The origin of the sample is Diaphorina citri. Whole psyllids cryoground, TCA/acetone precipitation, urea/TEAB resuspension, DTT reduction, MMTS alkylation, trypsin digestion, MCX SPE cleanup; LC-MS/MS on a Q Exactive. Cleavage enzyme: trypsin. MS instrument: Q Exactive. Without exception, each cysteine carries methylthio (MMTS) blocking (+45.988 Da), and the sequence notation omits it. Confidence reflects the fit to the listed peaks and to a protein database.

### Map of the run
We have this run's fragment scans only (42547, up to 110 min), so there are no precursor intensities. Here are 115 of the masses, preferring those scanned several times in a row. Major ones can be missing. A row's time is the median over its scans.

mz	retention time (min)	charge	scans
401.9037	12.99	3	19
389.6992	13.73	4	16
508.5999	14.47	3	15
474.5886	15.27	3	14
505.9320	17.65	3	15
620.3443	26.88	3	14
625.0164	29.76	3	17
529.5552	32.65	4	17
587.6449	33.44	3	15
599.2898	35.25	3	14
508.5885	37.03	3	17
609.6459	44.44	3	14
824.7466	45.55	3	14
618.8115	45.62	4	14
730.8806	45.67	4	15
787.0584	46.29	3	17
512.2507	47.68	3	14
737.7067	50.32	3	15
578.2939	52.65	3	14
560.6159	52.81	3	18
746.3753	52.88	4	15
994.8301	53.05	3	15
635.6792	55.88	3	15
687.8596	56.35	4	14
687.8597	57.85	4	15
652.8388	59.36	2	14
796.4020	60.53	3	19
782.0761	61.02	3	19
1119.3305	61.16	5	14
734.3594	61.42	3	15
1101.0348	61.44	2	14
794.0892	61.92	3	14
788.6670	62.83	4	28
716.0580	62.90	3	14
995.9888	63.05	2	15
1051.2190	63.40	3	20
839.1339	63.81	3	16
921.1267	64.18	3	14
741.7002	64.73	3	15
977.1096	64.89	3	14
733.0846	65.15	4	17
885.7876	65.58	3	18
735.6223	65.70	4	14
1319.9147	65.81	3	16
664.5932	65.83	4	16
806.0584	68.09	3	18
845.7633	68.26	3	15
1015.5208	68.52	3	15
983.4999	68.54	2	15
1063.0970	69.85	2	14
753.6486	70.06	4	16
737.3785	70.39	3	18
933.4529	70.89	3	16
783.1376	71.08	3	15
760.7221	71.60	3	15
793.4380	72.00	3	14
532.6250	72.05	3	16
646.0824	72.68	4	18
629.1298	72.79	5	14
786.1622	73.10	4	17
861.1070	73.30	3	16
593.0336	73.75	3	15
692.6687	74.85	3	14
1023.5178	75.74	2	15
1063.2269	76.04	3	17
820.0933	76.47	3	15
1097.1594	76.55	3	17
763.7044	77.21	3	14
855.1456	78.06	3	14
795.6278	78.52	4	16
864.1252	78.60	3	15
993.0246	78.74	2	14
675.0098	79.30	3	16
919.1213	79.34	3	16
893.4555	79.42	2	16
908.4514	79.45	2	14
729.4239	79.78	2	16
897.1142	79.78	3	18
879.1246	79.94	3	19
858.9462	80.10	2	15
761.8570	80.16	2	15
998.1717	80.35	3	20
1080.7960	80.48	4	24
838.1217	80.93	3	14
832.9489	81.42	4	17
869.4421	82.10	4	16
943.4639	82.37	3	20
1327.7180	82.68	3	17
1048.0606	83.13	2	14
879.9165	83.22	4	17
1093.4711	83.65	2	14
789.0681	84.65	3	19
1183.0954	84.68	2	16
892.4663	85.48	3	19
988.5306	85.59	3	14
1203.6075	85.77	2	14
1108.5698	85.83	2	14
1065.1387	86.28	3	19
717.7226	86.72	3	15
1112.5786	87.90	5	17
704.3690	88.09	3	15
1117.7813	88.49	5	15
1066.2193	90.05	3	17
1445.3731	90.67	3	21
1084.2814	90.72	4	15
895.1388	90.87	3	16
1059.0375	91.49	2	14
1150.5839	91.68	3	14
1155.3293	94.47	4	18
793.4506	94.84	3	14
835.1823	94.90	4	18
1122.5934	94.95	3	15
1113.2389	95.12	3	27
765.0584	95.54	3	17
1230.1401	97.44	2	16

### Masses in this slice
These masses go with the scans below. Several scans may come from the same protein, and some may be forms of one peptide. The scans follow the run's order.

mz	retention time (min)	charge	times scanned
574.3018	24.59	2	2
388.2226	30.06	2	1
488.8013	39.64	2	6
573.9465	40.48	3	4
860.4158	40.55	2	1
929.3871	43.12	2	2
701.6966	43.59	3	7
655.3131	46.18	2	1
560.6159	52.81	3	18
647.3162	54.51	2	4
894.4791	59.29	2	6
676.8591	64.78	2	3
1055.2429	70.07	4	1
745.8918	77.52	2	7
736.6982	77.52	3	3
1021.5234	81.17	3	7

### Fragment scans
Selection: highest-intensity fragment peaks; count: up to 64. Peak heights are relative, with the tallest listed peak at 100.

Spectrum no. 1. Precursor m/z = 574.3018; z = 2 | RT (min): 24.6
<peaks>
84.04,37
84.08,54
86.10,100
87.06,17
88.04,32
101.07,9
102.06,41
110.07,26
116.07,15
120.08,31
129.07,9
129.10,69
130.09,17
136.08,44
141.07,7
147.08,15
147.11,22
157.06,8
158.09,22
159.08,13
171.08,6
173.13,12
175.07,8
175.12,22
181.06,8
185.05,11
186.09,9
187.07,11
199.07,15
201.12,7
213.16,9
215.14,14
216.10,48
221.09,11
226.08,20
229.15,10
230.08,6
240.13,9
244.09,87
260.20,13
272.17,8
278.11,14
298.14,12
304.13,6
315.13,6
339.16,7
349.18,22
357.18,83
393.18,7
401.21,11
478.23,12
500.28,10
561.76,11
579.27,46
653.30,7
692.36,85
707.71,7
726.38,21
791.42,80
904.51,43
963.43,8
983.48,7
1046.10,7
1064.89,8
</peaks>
Sequence: not identified

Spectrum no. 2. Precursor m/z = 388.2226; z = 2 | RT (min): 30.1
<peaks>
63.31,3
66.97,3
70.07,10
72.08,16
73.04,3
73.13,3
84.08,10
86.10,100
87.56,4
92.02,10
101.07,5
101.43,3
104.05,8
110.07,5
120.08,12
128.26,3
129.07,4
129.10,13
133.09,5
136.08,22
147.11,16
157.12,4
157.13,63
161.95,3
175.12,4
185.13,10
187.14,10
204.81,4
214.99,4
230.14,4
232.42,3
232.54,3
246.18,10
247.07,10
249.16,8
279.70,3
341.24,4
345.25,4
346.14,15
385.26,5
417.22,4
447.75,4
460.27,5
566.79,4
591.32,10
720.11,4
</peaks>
Sequence: ALMDVVK (confidence 0.99)
Source protein: Probable delta-1-pyrroline-5-carboxylate synthase (LOC103519743, A0A1S3DJA4)
What each peak is: {"y1": 147.11, "y2": 246.18, "y3": 345.25, "y4": 460.27, "y5": 591.32, "b2": 185.13, "y1-H2O": 129.10, "a2": 157.13, "internal-MD": 247.07, "internal-MDV": 346.14, "V immonium": 72.08, "K-NH3 immonium": 84.08, "L/I immonium": 86.10, "M immonium": 104.05}

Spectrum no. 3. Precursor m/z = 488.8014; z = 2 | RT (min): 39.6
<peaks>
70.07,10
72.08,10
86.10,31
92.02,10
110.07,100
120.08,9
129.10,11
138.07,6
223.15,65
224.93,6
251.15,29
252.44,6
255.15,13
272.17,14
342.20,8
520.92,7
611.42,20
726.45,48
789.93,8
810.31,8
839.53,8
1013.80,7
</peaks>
Sequence: HIDLIIPR (confidence 0.99)
Source protein: Probable delta-1-pyrroline-5-carboxylate synthase (LOC103519743, A0A1S3DJA4)
What each peak is: {"y2": 272.17, "y5": 611.42, "y6": 726.45, "y7": 839.53, "b2": 251.15, "y2-NH3": 255.15, "a2": 223.15, "internal-IDL": 342.20, "P immonium": 70.07, "L/I immonium": 86.10, "H immonium": 110.07}

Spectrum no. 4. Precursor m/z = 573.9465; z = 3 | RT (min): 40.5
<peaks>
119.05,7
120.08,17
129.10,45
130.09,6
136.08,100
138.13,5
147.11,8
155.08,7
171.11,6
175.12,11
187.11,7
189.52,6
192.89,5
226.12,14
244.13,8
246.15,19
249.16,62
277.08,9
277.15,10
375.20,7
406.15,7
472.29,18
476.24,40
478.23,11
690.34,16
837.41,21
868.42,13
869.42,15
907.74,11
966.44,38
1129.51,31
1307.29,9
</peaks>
Sequence: YLADKYEFDVTEAR (confidence 0.99)
Source protein: Translation elongation factor 2 (LOC103518196, A0A1S3DI48)
What each peak is: {"y1": 175.12, "y2": 246.15, "y3": 375.20, "y4": 476.24, "y6": 690.34, "y7": 837.41, "y8": 966.44, "y9": 1129.51, "b2": 277.15, "a2": 249.16, "internal-DK": 244.13, "internal-ADKY": 478.23, "F immonium": 120.08, "Y immonium": 136.08}

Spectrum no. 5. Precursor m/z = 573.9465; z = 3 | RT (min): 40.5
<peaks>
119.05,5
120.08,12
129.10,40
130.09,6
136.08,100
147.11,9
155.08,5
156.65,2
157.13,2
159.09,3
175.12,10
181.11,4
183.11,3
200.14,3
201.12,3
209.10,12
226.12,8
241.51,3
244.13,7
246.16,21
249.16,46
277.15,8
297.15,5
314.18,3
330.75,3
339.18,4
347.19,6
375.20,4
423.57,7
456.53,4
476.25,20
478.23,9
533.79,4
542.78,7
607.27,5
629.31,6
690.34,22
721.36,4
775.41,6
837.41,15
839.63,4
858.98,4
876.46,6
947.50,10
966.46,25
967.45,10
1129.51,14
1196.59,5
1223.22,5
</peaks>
Same precursor as scan 4 and at about the same time. Recurring here: that scan's y1, y2, y3, y4, y6, y7, y8 and y9.
Sequence: YLADKYEFDVTEAR (confidence 0.99)
Source protein: Translation elongation factor 2 (LOC103518196, A0A1S3DI48)
What each peak is: {"y1": 175.12, "y2": 246.16, "y3": 375.20, "y4": 476.25, "y6": 690.34, "y7": 837.41, "y8": 966.46, "y9": 1129.51, "y10 2+": 629.31, "b2": 277.15, "a2": 249.16, "internal-VT-H2O": 183.11, "internal-VT": 201.12, "internal-DK": 244.13, "internal-ADKY": 478.23, "F immonium": 120.08, "Y immonium": 136.08}

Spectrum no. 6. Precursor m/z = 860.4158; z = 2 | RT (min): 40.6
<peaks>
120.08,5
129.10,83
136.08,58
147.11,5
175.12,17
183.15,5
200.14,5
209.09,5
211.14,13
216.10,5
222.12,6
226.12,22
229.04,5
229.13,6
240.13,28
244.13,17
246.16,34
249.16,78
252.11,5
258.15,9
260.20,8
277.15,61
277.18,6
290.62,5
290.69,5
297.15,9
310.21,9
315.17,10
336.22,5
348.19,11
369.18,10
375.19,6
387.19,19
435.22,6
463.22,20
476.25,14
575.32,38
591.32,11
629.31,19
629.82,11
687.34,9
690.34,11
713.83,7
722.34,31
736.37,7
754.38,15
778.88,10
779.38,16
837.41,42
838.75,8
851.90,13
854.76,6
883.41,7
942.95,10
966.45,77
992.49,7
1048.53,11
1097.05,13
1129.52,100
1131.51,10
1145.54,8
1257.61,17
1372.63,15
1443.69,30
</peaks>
The same neutral mass as scan 4, at another charge and at about the same time. Recurring here: that scan's y1, y2, y3, y4, y6, y7, y8 and y9.
Sequence: YLADKYEFDVTEAR (confidence 0.99)
Source protein: Translation elongation factor 2 (LOC103518196, A0A1S3DI48)
What each peak is: {"y1": 175.12, "y2": 246.16, "y3": 375.19, "y4": 476.25, "y5": 575.32, "y6": 690.34, "y7": 837.41, "y8": 966.45, "y9": 1129.52, "y10": 1257.61, "y10 2+": 629.31, "y11": 1372.63, "y12": 1443.69, "y12 2+": 722.34, "y13 2+": 778.88, "b2": 277.15, "b3": 348.19, "b4": 463.22, "b5": 591.32, "b6": 754.38, "b7": 883.41, "y2-NH3": 229.13, "y12-NH3 2+": 713.83, "b6-H2O": 736.37, "a2": 249.16, "a4": 435.22, "p-NH3 2+": 851.90, "internal-DK": 244.13, "internal-ADK": 315.17, "F immonium": 120.08, "Y immonium": 136.08, "y13 2+ isotope": 779.38}

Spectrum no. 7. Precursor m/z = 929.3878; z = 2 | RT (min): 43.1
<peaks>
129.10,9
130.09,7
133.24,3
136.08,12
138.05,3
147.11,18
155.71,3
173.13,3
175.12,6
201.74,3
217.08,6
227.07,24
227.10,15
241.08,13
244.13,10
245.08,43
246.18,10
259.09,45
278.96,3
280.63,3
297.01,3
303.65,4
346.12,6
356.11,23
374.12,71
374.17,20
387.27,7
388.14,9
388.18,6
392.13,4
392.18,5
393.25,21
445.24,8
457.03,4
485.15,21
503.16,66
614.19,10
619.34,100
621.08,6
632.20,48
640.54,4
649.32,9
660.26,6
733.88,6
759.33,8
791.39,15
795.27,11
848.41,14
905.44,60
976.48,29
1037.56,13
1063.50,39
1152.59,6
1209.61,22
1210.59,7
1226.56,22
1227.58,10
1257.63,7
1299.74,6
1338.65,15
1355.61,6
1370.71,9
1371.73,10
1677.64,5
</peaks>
Sequence: (+42.01)-SDEEEYSAGGGDPEFVK (confidence 0.99)
Source protein: Troponin T isoform X11 (LOC103514096, A0A3Q0J3A5)
What each peak is: {"y1": 147.11, "y2": 246.18, "y3": 393.25, "y5": 619.34, "y7": 791.39, "y8": 848.41, "y9": 905.44, "y10": 976.48, "y11": 1063.50, "y12": 1226.56, "y13": 1355.61, "b2": 245.08, "b3": 374.12, "b4": 503.16, "b5": 632.20, "b6": 795.27, "y1-H2O": 129.10, "y1-NH3": 130.09, "b2-H2O": 227.07, "b3-H2O": 356.11, "b4-H2O": 485.15, "b5-H2O": 614.19, "a2": 217.08, "a3": 346.12, "internal-PE": 227.10, "internal-EE-H2O": 241.08, "internal-EE": 259.09, "internal-PEF": 374.17, "internal-EEE": 388.14, "Y immonium": 136.08}

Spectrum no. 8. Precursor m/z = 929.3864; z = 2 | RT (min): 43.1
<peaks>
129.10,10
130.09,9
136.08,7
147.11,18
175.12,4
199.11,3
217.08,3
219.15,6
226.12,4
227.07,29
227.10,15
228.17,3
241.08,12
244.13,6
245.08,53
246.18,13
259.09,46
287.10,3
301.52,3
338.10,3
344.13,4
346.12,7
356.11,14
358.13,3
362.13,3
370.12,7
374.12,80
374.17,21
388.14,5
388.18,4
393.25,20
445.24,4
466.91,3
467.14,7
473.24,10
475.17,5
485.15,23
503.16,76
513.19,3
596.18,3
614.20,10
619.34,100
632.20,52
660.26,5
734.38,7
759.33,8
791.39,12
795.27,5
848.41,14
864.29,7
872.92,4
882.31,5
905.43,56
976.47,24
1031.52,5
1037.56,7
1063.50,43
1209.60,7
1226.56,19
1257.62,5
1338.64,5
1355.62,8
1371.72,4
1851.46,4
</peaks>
Same precursor as scan 7 and at about the same time. Shared peaks include that scan's y5, y7, y8, y9, y10, y11, y12 and y13.
Sequence: (+42.01)-SDEEEYSAGGGDPEFVK (confidence 0.99)
Source protein: Troponin T isoform X11 (LOC103514096, A0A3Q0J3A5)
What each peak is: {"y1": 147.11, "y2": 246.18, "y3": 393.25, "y5": 619.34, "y6": 734.38, "y7": 791.39, "y8": 848.41, "y9": 905.43, "y10": 976.47, "y11": 1063.50, "y12": 1226.56, "y13": 1355.62, "b2": 245.08, "b3": 374.12, "b4": 503.16, "b5": 632.20, "b6": 795.27, "y1-H2O": 129.10, "y1-NH3": 130.09, "y2-H2O": 228.17, "b2-H2O": 227.07, "b3-H2O": 356.11, "b4-H2O": 485.15, "b5-H2O": 614.20, "b7-H2O": 864.29, "a2": 217.08, "a3": 346.12, "a4": 475.17, "internal-PE-CO": 199.11, "internal-PE": 227.10, "internal-EE-H2O": 241.08, "internal-EE": 259.09, "internal-GGGD": 287.10, "internal-EEE-H2O": 370.12, "internal-PEF": 374.17, "internal-EEE": 388.14, "internal-PEFV": 473.24, "Y immonium": 136.08}

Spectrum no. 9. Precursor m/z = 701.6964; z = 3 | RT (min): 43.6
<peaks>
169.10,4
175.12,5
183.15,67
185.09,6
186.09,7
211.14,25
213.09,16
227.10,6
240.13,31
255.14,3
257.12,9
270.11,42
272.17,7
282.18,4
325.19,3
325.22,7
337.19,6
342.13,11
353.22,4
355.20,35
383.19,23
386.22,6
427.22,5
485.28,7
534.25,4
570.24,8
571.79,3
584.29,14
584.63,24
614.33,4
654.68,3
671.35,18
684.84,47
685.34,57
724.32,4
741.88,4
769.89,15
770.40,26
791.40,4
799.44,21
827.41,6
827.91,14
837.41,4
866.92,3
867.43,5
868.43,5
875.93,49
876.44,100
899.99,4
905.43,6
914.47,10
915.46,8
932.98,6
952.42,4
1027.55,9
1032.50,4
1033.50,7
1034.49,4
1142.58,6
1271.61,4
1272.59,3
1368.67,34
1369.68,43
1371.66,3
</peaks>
Sequence: AAPLPDGLPEDIDKGEVNPR (confidence 0.99)
Source protein: Translation elongation factor 2 (LOC103518196, A0A1S3DI48)
What each peak is: {"y1": 175.12, "y2": 272.17, "y3": 386.22, "y4": 485.28, "y5": 614.33, "y6": 671.35, "y7": 799.44, "y8": 914.47, "y9": 1027.55, "y10": 1142.58, "y10 2+": 571.79, "y11": 1271.61, "y12": 1368.67, "y12 2+": 684.84, "y14 2+": 769.89, "y15 2+": 827.41, "y16 2+": 875.93, "b3": 240.13, "b4": 353.22, "y2-NH3": 255.14, "y16-NH3 2+": 867.43, "a4": 325.22, "internal-PDG": 270.11, "internal-APL": 282.18, "internal-PED": 342.13, "internal-LPDG": 383.19, "internal-PEDID": 570.24, "y12 2+ isotope": 685.34, "y14 2+ isotope": 770.40, "y16 2+ isotope": 876.44, "y12 isotope": 1369.68}

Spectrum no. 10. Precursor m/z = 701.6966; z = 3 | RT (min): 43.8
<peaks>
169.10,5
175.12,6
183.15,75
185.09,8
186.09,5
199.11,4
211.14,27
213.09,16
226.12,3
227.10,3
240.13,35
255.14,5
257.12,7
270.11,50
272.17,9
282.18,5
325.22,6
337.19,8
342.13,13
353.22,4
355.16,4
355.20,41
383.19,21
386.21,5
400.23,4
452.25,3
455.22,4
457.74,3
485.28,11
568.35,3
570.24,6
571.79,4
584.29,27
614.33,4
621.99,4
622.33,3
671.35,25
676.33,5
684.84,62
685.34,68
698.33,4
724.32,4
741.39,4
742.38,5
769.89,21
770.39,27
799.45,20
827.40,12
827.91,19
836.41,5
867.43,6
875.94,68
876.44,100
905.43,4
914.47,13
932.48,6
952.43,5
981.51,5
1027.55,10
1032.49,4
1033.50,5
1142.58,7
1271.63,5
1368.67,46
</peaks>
The same precursor as scan 9 and at about the same time. Shared peaks include scan 9's y10, y10 2+, y11, y12, y12 2+, y14 2+, y15 2+ and y16 2+.
Sequence: AAPLPDGLPEDIDKGEVNPR (confidence 0.99)
Source protein: Translation elongation factor 2 (LOC103518196, A0A1S3DI48)
What each peak is: {"y1": 175.12, "y2": 272.17, "y3": 386.21, "y4": 485.28, "y5": 614.33, "y6": 671.35, "y7": 799.45, "y7 2+": 400.23, "y8": 914.47, "y8 2+": 457.74, "y9": 1027.55, "y10": 1142.58, "y10 2+": 571.79, "y11": 1271.63, "y12": 1368.67, "y12 2+": 684.84, "y13 2+": 741.39, "y14 2+": 769.89, "y15 2+": 827.40, "y16 2+": 875.94, "y17 2+": 932.48, "y17 3+": 621.99, "b3": 240.13, "b4": 353.22, "y2-NH3": 255.14, "y12-NH3 2+": 676.33, "y16-NH3 2+": 867.43, "a4": 325.22, "internal-AP": 169.10, "internal-PL-CO": 183.15, "internal-PD-CO": 185.09, "internal-PE-CO": 199.11, "internal-PL": 211.14, "internal-PD": 213.09, "internal-PE": 227.10, "internal-PDG": 270.11, "internal-APL": 282.18, "internal-PED": 342.13, "internal-LPDG": 383.19, "internal-LPED": 455.22, "internal-PEDID": 570.24, "internal-PEDIDK": 698.33, "y12 2+ isotope": 685.34, "y14 2+ isotope": 770.39, "y15 2+ isotope": 827.91, "y16 2+ isotope": 876.44}

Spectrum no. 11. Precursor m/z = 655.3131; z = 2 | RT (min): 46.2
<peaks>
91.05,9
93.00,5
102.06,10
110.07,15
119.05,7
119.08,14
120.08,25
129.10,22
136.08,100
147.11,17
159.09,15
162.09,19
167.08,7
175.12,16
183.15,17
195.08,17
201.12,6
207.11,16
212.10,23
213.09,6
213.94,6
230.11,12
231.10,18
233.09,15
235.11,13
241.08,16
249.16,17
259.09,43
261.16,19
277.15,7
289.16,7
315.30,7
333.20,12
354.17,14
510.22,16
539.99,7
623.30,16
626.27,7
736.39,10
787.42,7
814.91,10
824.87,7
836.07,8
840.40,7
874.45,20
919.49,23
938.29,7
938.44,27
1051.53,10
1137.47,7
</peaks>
Sequence: EEISDLLSM(+15.99)EK (confidence 0.99)
Source protein: Probable delta-1-pyrroline-5-carboxylate synthase (LOC103519743, A0A1S3DJA4)
What each peak is: {"y1": 147.11, "y4": 510.22, "y5": 623.30, "y6": 736.39, "y8": 938.44, "y9": 1051.53, "b2": 259.09, "y1-H2O": 129.10, "y7-CH4SO": 787.42, "y8-CH4SO": 874.45, "b2-H2O": 241.08, "b3-H2O": 354.17, "a1": 102.06, "a2": 231.10}

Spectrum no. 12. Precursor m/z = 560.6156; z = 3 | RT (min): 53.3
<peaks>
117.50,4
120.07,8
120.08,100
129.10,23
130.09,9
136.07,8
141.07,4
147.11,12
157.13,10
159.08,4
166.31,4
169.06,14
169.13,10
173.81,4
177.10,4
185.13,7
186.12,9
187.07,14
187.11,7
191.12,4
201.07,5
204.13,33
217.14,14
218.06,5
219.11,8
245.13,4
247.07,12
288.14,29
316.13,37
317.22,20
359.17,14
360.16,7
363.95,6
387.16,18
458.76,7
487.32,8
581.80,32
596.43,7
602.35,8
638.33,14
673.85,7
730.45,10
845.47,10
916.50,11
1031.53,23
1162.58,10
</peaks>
Sequence: no reliable match

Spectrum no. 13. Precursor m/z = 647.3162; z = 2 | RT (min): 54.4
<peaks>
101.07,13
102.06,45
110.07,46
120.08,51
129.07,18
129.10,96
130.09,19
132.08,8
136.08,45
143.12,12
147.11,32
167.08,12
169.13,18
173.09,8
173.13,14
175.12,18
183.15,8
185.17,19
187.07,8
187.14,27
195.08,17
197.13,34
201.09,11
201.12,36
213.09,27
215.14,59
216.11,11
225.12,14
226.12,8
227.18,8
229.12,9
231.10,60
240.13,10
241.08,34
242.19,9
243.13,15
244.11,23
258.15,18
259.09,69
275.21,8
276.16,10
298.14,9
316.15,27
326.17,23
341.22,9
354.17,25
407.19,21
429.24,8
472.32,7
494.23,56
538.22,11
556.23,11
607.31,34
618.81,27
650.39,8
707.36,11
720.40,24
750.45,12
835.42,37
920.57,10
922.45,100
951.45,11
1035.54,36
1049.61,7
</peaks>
Against scan 11, the neutral mass is about 15.99 Da lighter. Shared peaks include that scan's b2 and y1. Moved by the same mass: scan 11's y4 to 494.23, y5 to 607.31, y6 to 720.40, y8 to 922.45, y9 to 1035.54.
Sequence: EEISDLLSMEK (confidence 0.99)
Source protein: Probable delta-1-pyrroline-5-carboxylate synthase (LOC103519743, A0A1S3DJA4)
What each peak is: {"y1": 147.11, "y2": 276.16, "y3": 407.19, "y4": 494.23, "y5": 607.31, "y6": 720.40, "y7": 835.42, "y8": 922.45, "y9": 1035.54, "b2": 259.09, "y1-H2O": 129.10, "y1-NH3": 130.09, "y2-H2O": 258.15, "b2-H2O": 241.08, "b3-H2O": 354.17, "b5-H2O": 556.23, "a1": 102.06, "a2": 231.10, "internal-IS-CO": 173.13, "internal-IS": 201.12, "internal-EI-CO": 215.14, "internal-EI-H2O": 225.12, "internal-LL": 227.18, "internal-DL": 229.12, "internal-EI": 243.13, "internal-ISD-H2O": 298.14, "internal-ISD": 316.15, "internal-ISDL": 429.24}

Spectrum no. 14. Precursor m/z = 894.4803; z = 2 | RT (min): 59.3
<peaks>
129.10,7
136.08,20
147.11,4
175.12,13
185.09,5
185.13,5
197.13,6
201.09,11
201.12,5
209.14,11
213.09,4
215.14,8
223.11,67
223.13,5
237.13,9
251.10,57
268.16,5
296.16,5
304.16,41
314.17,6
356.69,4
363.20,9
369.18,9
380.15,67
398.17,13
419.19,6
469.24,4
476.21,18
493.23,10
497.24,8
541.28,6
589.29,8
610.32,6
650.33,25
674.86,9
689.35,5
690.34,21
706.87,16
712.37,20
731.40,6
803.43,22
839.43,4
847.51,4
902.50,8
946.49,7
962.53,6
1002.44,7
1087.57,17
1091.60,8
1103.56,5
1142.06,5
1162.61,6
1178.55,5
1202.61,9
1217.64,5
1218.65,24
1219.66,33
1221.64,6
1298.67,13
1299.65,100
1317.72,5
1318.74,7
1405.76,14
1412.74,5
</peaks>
Sequence: EALASVGAQDAISLVSTR (confidence 0.90)
Source protein: Probable delta-1-pyrroline-5-carboxylate synthase (LOC103519743, A0A1S3DJA4)
What each peak is: {"y1": 175.12, "y3": 363.20, "y12": 1217.64, "b2": 201.09, "b3": 314.17, "b3-H2O": 296.16, "b7-H2O": 610.32}

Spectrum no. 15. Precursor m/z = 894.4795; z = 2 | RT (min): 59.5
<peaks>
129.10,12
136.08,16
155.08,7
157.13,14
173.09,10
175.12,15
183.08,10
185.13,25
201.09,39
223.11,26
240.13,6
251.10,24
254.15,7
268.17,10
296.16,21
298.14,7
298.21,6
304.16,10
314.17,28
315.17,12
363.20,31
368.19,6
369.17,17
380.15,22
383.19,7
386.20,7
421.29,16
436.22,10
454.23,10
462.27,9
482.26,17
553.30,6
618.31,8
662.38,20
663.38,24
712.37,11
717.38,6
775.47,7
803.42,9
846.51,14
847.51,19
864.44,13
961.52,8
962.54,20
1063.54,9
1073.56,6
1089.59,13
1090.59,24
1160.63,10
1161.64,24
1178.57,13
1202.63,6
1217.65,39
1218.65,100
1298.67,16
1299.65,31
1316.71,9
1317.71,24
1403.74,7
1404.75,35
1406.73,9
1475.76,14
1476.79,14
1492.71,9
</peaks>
The same precursor as scan 14 and at about the same time. Shared peaks include scan 14's b2, b3, y1, y3 and y12.
Sequence: EALASVGAQDAISLVSTR (confidence 0.99)
Source protein: Probable delta-1-pyrroline-5-carboxylate synthase (LOC103519743, A0A1S3DJA4)
What each peak is: {"y1": 175.12, "y3": 363.20, "y4": 462.27, "y6": 662.38, "y7": 775.47, "y9": 961.52, "y10": 1089.59, "y11": 1160.63, "y12": 1217.65, "y13": 1316.71, "y14": 1403.74, "b2": 201.09, "b3": 314.17, "b2-H2O": 183.08, "b3-H2O": 296.16, "b5-H2O": 454.23, "b6-H2O": 553.30, "a2": 173.09}

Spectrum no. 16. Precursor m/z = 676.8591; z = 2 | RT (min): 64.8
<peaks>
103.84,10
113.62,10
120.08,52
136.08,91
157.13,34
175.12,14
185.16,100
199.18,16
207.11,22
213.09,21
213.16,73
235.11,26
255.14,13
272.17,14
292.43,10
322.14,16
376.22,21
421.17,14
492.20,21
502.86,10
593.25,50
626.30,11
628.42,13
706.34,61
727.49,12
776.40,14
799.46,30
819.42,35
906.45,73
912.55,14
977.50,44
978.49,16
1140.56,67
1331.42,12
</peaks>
Sequence: VLYASLLTACPR (confidence 0.99)
Source protein: Translation elongation factor 2 (LOC103518196, A0A1S3DI48)
What each peak is: {"y1": 175.12, "y2": 272.17, "y3": 421.17, "y4": 492.20, "y5": 593.25, "y6": 706.34, "y7": 819.42, "y8": 906.45, "y9": 977.50, "y10": 1140.56, "b2": 213.16, "b3": 376.22, "y2-NH3": 255.14, "a2": 185.16, "internal-YA-CO": 207.11, "internal-YA": 235.11, "internal-YAS": 322.14, "Y immonium": 136.08}

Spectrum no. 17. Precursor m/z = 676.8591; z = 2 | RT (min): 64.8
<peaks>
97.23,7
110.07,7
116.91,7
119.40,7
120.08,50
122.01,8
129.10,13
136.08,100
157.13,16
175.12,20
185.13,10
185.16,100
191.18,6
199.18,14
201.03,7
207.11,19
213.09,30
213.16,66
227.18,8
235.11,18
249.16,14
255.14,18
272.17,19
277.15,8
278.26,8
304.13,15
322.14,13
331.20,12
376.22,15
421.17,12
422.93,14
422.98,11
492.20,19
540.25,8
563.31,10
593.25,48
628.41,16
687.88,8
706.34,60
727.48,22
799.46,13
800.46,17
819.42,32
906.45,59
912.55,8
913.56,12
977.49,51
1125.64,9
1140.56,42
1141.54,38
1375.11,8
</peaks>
Same precursor as scan 16 and at about the same time. Recurring here: that scan's y3, y4, y5, y6, y7, y8, y9 and y10.
Sequence: VLYASLLTACPR (confidence 0.99)
Source protein: Translation elongation factor 2 (LOC103518196, A0A1S3DI48)
What each peak is: {"y1": 175.12, "y2": 272.17, "y3": 421.17, "y4": 492.20, "y5": 593.25, "y6": 706.34, "y7": 819.42, "y8": 906.45, "y9": 977.49, "y10": 1140.56, "b2": 213.16, "b3": 376.22, "y2-NH3": 255.14, "a2": 185.16, "internal-LL-CO": 199.18, "internal-YA-CO": 207.11, "internal-LL": 227.18, "internal-YA": 235.11, "internal-LY-CO": 249.16, "internal-LY": 277.15, "internal-YAS-H2O": 304.13, "internal-YAS": 322.14, "Y immonium": 136.08}

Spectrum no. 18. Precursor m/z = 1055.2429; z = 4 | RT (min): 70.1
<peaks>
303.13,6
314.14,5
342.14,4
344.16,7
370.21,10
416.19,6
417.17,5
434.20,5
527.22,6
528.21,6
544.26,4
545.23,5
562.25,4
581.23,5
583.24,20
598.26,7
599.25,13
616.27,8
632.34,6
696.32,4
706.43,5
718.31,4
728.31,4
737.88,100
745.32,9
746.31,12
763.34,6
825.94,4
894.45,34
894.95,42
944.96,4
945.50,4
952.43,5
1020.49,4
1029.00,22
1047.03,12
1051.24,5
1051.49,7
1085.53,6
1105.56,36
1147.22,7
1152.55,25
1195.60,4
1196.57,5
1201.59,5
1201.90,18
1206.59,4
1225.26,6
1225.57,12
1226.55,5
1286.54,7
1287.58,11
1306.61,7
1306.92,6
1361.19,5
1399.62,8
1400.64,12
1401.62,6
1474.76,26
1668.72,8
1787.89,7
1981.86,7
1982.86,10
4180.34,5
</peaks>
Sequence: SNTGGQAFPQCVFDHWQVLPGDPTDPGSKPYNVVQETR (confidence 0.90)
Source protein: Translation elongation factor 2 (LOC103518196, A0A1S3DI48)
What each peak is: {"y5": 632.34, "y9": 1105.56, "y13": 1474.76, "y13 2+": 737.88, "y16": 1787.89, "y16 2+": 894.45, "y19 2+": 1029.00, "y20 2+": 1085.53, "y30 3+": 1152.55, "y32 3+": 1225.26, "b3": 303.13, "b5": 417.17, "b6": 545.23, "b7": 616.27, "b8": 763.34, "y19-NH3 2+": 1020.49, "b4-H2O": 342.14, "b6-H2O": 527.22, "b6-NH3": 528.21, "b7-H2O": 598.26, "b7-NH3": 599.25, "b8-H2O": 745.32, "b8-NH3": 746.31, "internal-TGGQ": 344.16, "internal-PGSK": 370.21, "internal-PGDPTD": 583.24, "y16 2+ isotope": 894.95}

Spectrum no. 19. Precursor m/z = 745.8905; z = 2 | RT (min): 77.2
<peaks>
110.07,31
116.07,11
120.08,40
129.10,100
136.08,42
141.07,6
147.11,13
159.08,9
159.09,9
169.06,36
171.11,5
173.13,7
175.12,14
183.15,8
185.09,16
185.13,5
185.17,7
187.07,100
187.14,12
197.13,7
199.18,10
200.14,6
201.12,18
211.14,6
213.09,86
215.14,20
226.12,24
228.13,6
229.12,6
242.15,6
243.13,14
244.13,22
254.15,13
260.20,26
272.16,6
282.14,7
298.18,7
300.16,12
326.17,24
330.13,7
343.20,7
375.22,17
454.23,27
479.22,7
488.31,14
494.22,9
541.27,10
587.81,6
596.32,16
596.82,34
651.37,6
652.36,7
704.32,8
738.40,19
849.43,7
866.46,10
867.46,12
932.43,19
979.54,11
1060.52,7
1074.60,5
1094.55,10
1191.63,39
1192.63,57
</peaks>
Sequence: EGLPDLQSYLDKL (confidence 0.99)
Source protein: Translation elongation factor 2 (LOC103518196, A0A1S3DI48)
What each peak is: {"y2": 260.20, "y3": 375.22, "y4": 488.31, "y5": 651.37, "y6": 738.40, "y7": 866.46, "y8": 979.54, "y10": 1191.63, "y10 2+": 596.32, "b2": 187.07, "b3": 300.16, "y7-NH3": 849.43, "y10-NH3 2+": 587.81, "b2-H2O": 169.06, "b3-H2O": 282.14, "b5-H2O": 494.22, "a2": 159.08, "a3": 272.16, "internal-LPD": 326.17, "internal-PDLQ": 454.23, "internal-SYLD": 479.22, "internal-PDLQS": 541.27, "internal-PDLQSY": 704.32, "Y immonium": 136.08, "y10 isotope": 1192.63}

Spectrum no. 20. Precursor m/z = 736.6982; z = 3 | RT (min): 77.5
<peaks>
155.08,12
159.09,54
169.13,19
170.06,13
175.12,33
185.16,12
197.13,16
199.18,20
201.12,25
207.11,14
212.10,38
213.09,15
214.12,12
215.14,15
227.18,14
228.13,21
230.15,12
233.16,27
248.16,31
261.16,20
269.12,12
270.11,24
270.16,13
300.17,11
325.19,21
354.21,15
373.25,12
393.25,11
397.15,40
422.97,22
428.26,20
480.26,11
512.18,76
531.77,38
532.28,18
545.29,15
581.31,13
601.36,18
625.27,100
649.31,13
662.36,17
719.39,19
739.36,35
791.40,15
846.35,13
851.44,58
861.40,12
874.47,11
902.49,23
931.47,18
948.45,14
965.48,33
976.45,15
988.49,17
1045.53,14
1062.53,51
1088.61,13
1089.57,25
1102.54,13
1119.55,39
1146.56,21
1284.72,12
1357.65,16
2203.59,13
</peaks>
Sequence: KIWSFGPDGTGPNLLIDCTK (confidence 0.99)
Source protein: Translation elongation factor 2 (LOC103518196, A0A1S3DI48)
What each peak is: {"y2": 248.16, "y3": 397.15, "y4": 512.18, "y5": 625.27, "y7": 851.44, "y8": 965.48, "y9": 1062.53, "y9 2+": 531.77, "y10": 1119.55, "b3": 428.26, "b5": 662.36, "b6": 719.39, "b8": 931.47, "b9": 988.49, "b11": 1146.56, "b13": 1357.65, "y2-H2O": 230.15, "y8-NH3": 948.45, "y10-NH3": 1102.54, "internal-GP": 155.08, "internal-LL-CO": 199.18, "internal-PN": 212.10, "internal-PD": 213.09, "internal-LL": 227.18, "internal-NL": 228.13, "internal-GPN": 269.12, "internal-GPD": 270.11, "internal-PNL": 325.19, "W immonium": 159.09}

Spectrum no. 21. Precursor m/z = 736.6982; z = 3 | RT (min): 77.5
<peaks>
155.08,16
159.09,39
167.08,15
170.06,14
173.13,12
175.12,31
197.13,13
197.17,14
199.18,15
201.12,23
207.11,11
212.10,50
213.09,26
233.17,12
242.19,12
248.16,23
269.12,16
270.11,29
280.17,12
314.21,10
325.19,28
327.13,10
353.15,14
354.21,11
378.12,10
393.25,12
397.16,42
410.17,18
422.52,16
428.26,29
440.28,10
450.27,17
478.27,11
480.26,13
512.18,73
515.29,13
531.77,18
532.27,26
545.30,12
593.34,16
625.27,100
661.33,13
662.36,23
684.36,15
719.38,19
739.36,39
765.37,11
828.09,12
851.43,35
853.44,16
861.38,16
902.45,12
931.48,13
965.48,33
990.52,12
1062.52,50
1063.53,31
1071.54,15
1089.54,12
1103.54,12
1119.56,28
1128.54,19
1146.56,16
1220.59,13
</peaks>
Same precursor as scan 20 and at about the same time. Recurring here: scan 20's y3, y4, y5, y7, y8, y9, y9 2+ and y10.
Sequence: KIWSFGPDGTGPNLLIDCTK (confidence 0.99)
Source protein: Translation elongation factor 2 (LOC103518196, A0A1S3DI48)
What each peak is: {"y2": 248.16, "y3": 397.16, "y4": 512.18, "y5": 625.27, "y7": 851.43, "y8": 965.48, "y9": 1062.52, "y9 2+": 531.77, "y10": 1119.56, "y11": 1220.59, "b2": 242.19, "b3": 428.26, "b4": 515.29, "b5": 662.36, "b6": 719.38, "b8": 931.48, "b10": 1089.54, "b11": 1146.56, "b11-H2O": 1128.54, "internal-GP": 155.08, "internal-PN": 212.10, "internal-PD": 213.09, "internal-GPN": 269.12, "internal-GPD": 270.11, "internal-PNL": 325.19, "internal-GPDG": 327.13, "internal-IDC": 378.12, "W immonium": 159.09}

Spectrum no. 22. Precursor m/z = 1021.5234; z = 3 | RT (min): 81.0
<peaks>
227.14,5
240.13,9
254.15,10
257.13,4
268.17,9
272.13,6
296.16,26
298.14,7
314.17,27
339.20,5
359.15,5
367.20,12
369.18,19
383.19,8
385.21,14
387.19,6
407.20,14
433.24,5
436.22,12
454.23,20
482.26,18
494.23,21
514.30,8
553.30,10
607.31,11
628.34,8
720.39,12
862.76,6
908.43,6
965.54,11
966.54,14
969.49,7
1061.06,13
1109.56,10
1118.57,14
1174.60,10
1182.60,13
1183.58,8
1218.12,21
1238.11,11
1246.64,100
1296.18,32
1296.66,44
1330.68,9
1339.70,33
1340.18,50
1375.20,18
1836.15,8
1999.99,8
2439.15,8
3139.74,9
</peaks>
Relative to scan 13, this peptide measures about 1768.93 Da heavier. Shared peaks include that scan's y3, y4, y5 and y6.
Sequence: EALASVGAQDAISLVSTREEISDLLSMEK (confidence 0.90)
Source protein: Probable delta-1-pyrroline-5-carboxylate synthase (LOC103519743, A0A1S3DJA4)
What each peak is: {"y3": 407.20, "y4": 494.23, "y5": 607.31, "y6": 720.39, "y19 2+": 1061.06, "y20 2+": 1118.57, "y21 2+": 1182.60, "y22 2+": 1218.12, "y23 2+": 1246.64, "y24 2+": 1296.18, "y25 2+": 1339.70, "y26 2+": 1375.20, "b3": 314.17, "b4": 385.21, "b7": 628.34, "y23-NH3 2+": 1238.11, "y25-H2O 2+": 1330.68, "b3-H2O": 296.16, "b4-H2O": 367.20, "b5-H2O": 454.23, "b6-H2O": 553.30, "b12-NH3": 1109.56, "internal-DAIS": 387.19}

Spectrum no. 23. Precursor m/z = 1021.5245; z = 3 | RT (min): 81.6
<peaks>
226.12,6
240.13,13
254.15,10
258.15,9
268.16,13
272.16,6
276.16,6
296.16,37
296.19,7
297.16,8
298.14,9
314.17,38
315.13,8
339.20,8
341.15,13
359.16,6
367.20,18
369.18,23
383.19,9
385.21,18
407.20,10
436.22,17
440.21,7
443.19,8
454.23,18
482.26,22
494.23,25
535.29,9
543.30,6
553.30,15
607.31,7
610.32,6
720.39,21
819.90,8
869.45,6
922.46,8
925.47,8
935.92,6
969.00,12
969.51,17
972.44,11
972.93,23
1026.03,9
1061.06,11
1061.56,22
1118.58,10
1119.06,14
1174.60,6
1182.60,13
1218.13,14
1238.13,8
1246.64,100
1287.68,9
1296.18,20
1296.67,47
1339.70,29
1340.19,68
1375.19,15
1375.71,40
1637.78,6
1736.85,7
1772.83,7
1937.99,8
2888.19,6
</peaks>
The same precursor as scan 22. The peaks in common include that scan's y19 2+, y20 2+, y21 2+, y22 2+, y23 2+, y24 2+, y25 2+ and y26 2+.
Sequence: EALASVGAQDAISLVSTREEISDLLSMEK (confidence 0.99)
Source protein: Probable delta-1-pyrroline-5-carboxylate synthase (LOC103519743, A0A1S3DJA4)
What each peak is: {"y2": 276.16, "y3": 407.20, "y4": 494.23, "y5": 607.31, "y6": 720.39, "y8": 922.46, "y15": 1736.85, "y17 2+": 969.00, "y19 2+": 1061.06, "y20 2+": 1118.58, "y21 2+": 1182.60, "y22 2+": 1218.13, "y23 2+": 1246.64, "y24 2+": 1296.18, "y25 2+": 1339.70, "y26 2+": 1375.19, "b3": 314.17, "b4": 385.21, "y2-H2O": 258.15, "y23-NH3 2+": 1238.13, "b3-H2O": 296.16, "b4-H2O": 367.20, "b5-H2O": 454.23, "b6-H2O": 553.30, "b7-H2O": 610.32, "internal-LAS-H2O": 254.15, "internal-LAS": 272.16, "internal-AQD": 315.13, "y17 2+ isotope": 969.51, "y19 2+ isotope": 1061.56}

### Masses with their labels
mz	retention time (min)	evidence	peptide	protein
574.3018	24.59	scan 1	not assigned	-
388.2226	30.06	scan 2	ALMDVVK	Probable delta-1-pyrroline-5-carboxylate synthase (A0A1S3DJA4)
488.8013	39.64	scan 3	HIDLIIPR	Probable delta-1-pyrroline-5-carboxylate synthase (A0A1S3DJA4)
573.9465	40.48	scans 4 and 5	YLADKYEFDVTEAR	Translation elongation factor 2 (A0A1S3DI48)
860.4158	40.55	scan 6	YLADKYEFDVTEAR	Translation elongation factor 2 (A0A1S3DI48)
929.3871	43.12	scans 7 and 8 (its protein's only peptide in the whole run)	(+42.01)-SDEEEYSAGGGDPEFVK	Troponin T isoform X11 (A0A3Q0J3A5) (rests on one peptide)
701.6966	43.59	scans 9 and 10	AAPLPDGLPEDIDKGEVNPR	Translation elongation factor 2 (A0A1S3DI48)
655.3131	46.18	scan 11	EEISDLLSM(+15.99)EK	Probable delta-1-pyrroline-5-carboxylate synthase (A0A1S3DJA4)
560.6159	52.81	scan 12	not assigned	-
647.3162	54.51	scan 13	EEISDLLSMEK	Probable delta-1-pyrroline-5-carboxylate synthase (A0A1S3DJA4)
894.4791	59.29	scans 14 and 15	EALASVGAQDAISLVSTR	Probable delta-1-pyrroline-5-carboxylate synthase (A0A1S3DJA4)
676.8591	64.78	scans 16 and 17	VLYASLLTACPR	Translation elongation factor 2 (A0A1S3DI48)
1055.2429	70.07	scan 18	SNTGGQAFPQCVFDHWQVLPGDPTDPGSKPYNVVQETR	Translation elongation factor 2 (A0A1S3DI48)
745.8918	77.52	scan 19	EGLPDLQSYLDKL	Translation elongation factor 2 (A0A1S3DI48)
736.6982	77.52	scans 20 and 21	KIWSFGPDGTGPNLLIDCTK	Translation elongation factor 2 (A0A1S3DI48)
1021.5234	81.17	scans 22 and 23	EALASVGAQDAISLVSTREEISDLLSMEK	Probable delta-1-pyrroline-5-carboxylate synthase (A0A1S3DJA4)

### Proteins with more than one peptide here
- Scans 2, 3, 11, 13, 14, 15, 22 and 23: 5 peptides of Probable delta-1-pyrroline-5-carboxylate synthase (LOC103519743, A0A1S3DJA4). These scans cover residues 67-110 of its 228 residues.
- Scans 4, 5, 6, 9, 10, 16, 17, 18, 19, 20 and 21: 6 peptides of Translation elongation factor 2 (LOC103518196, A0A1S3DI48). These scans cover residues 587-606, 615-648, 709-720, 783-820 and 827-839 of its 839 residues.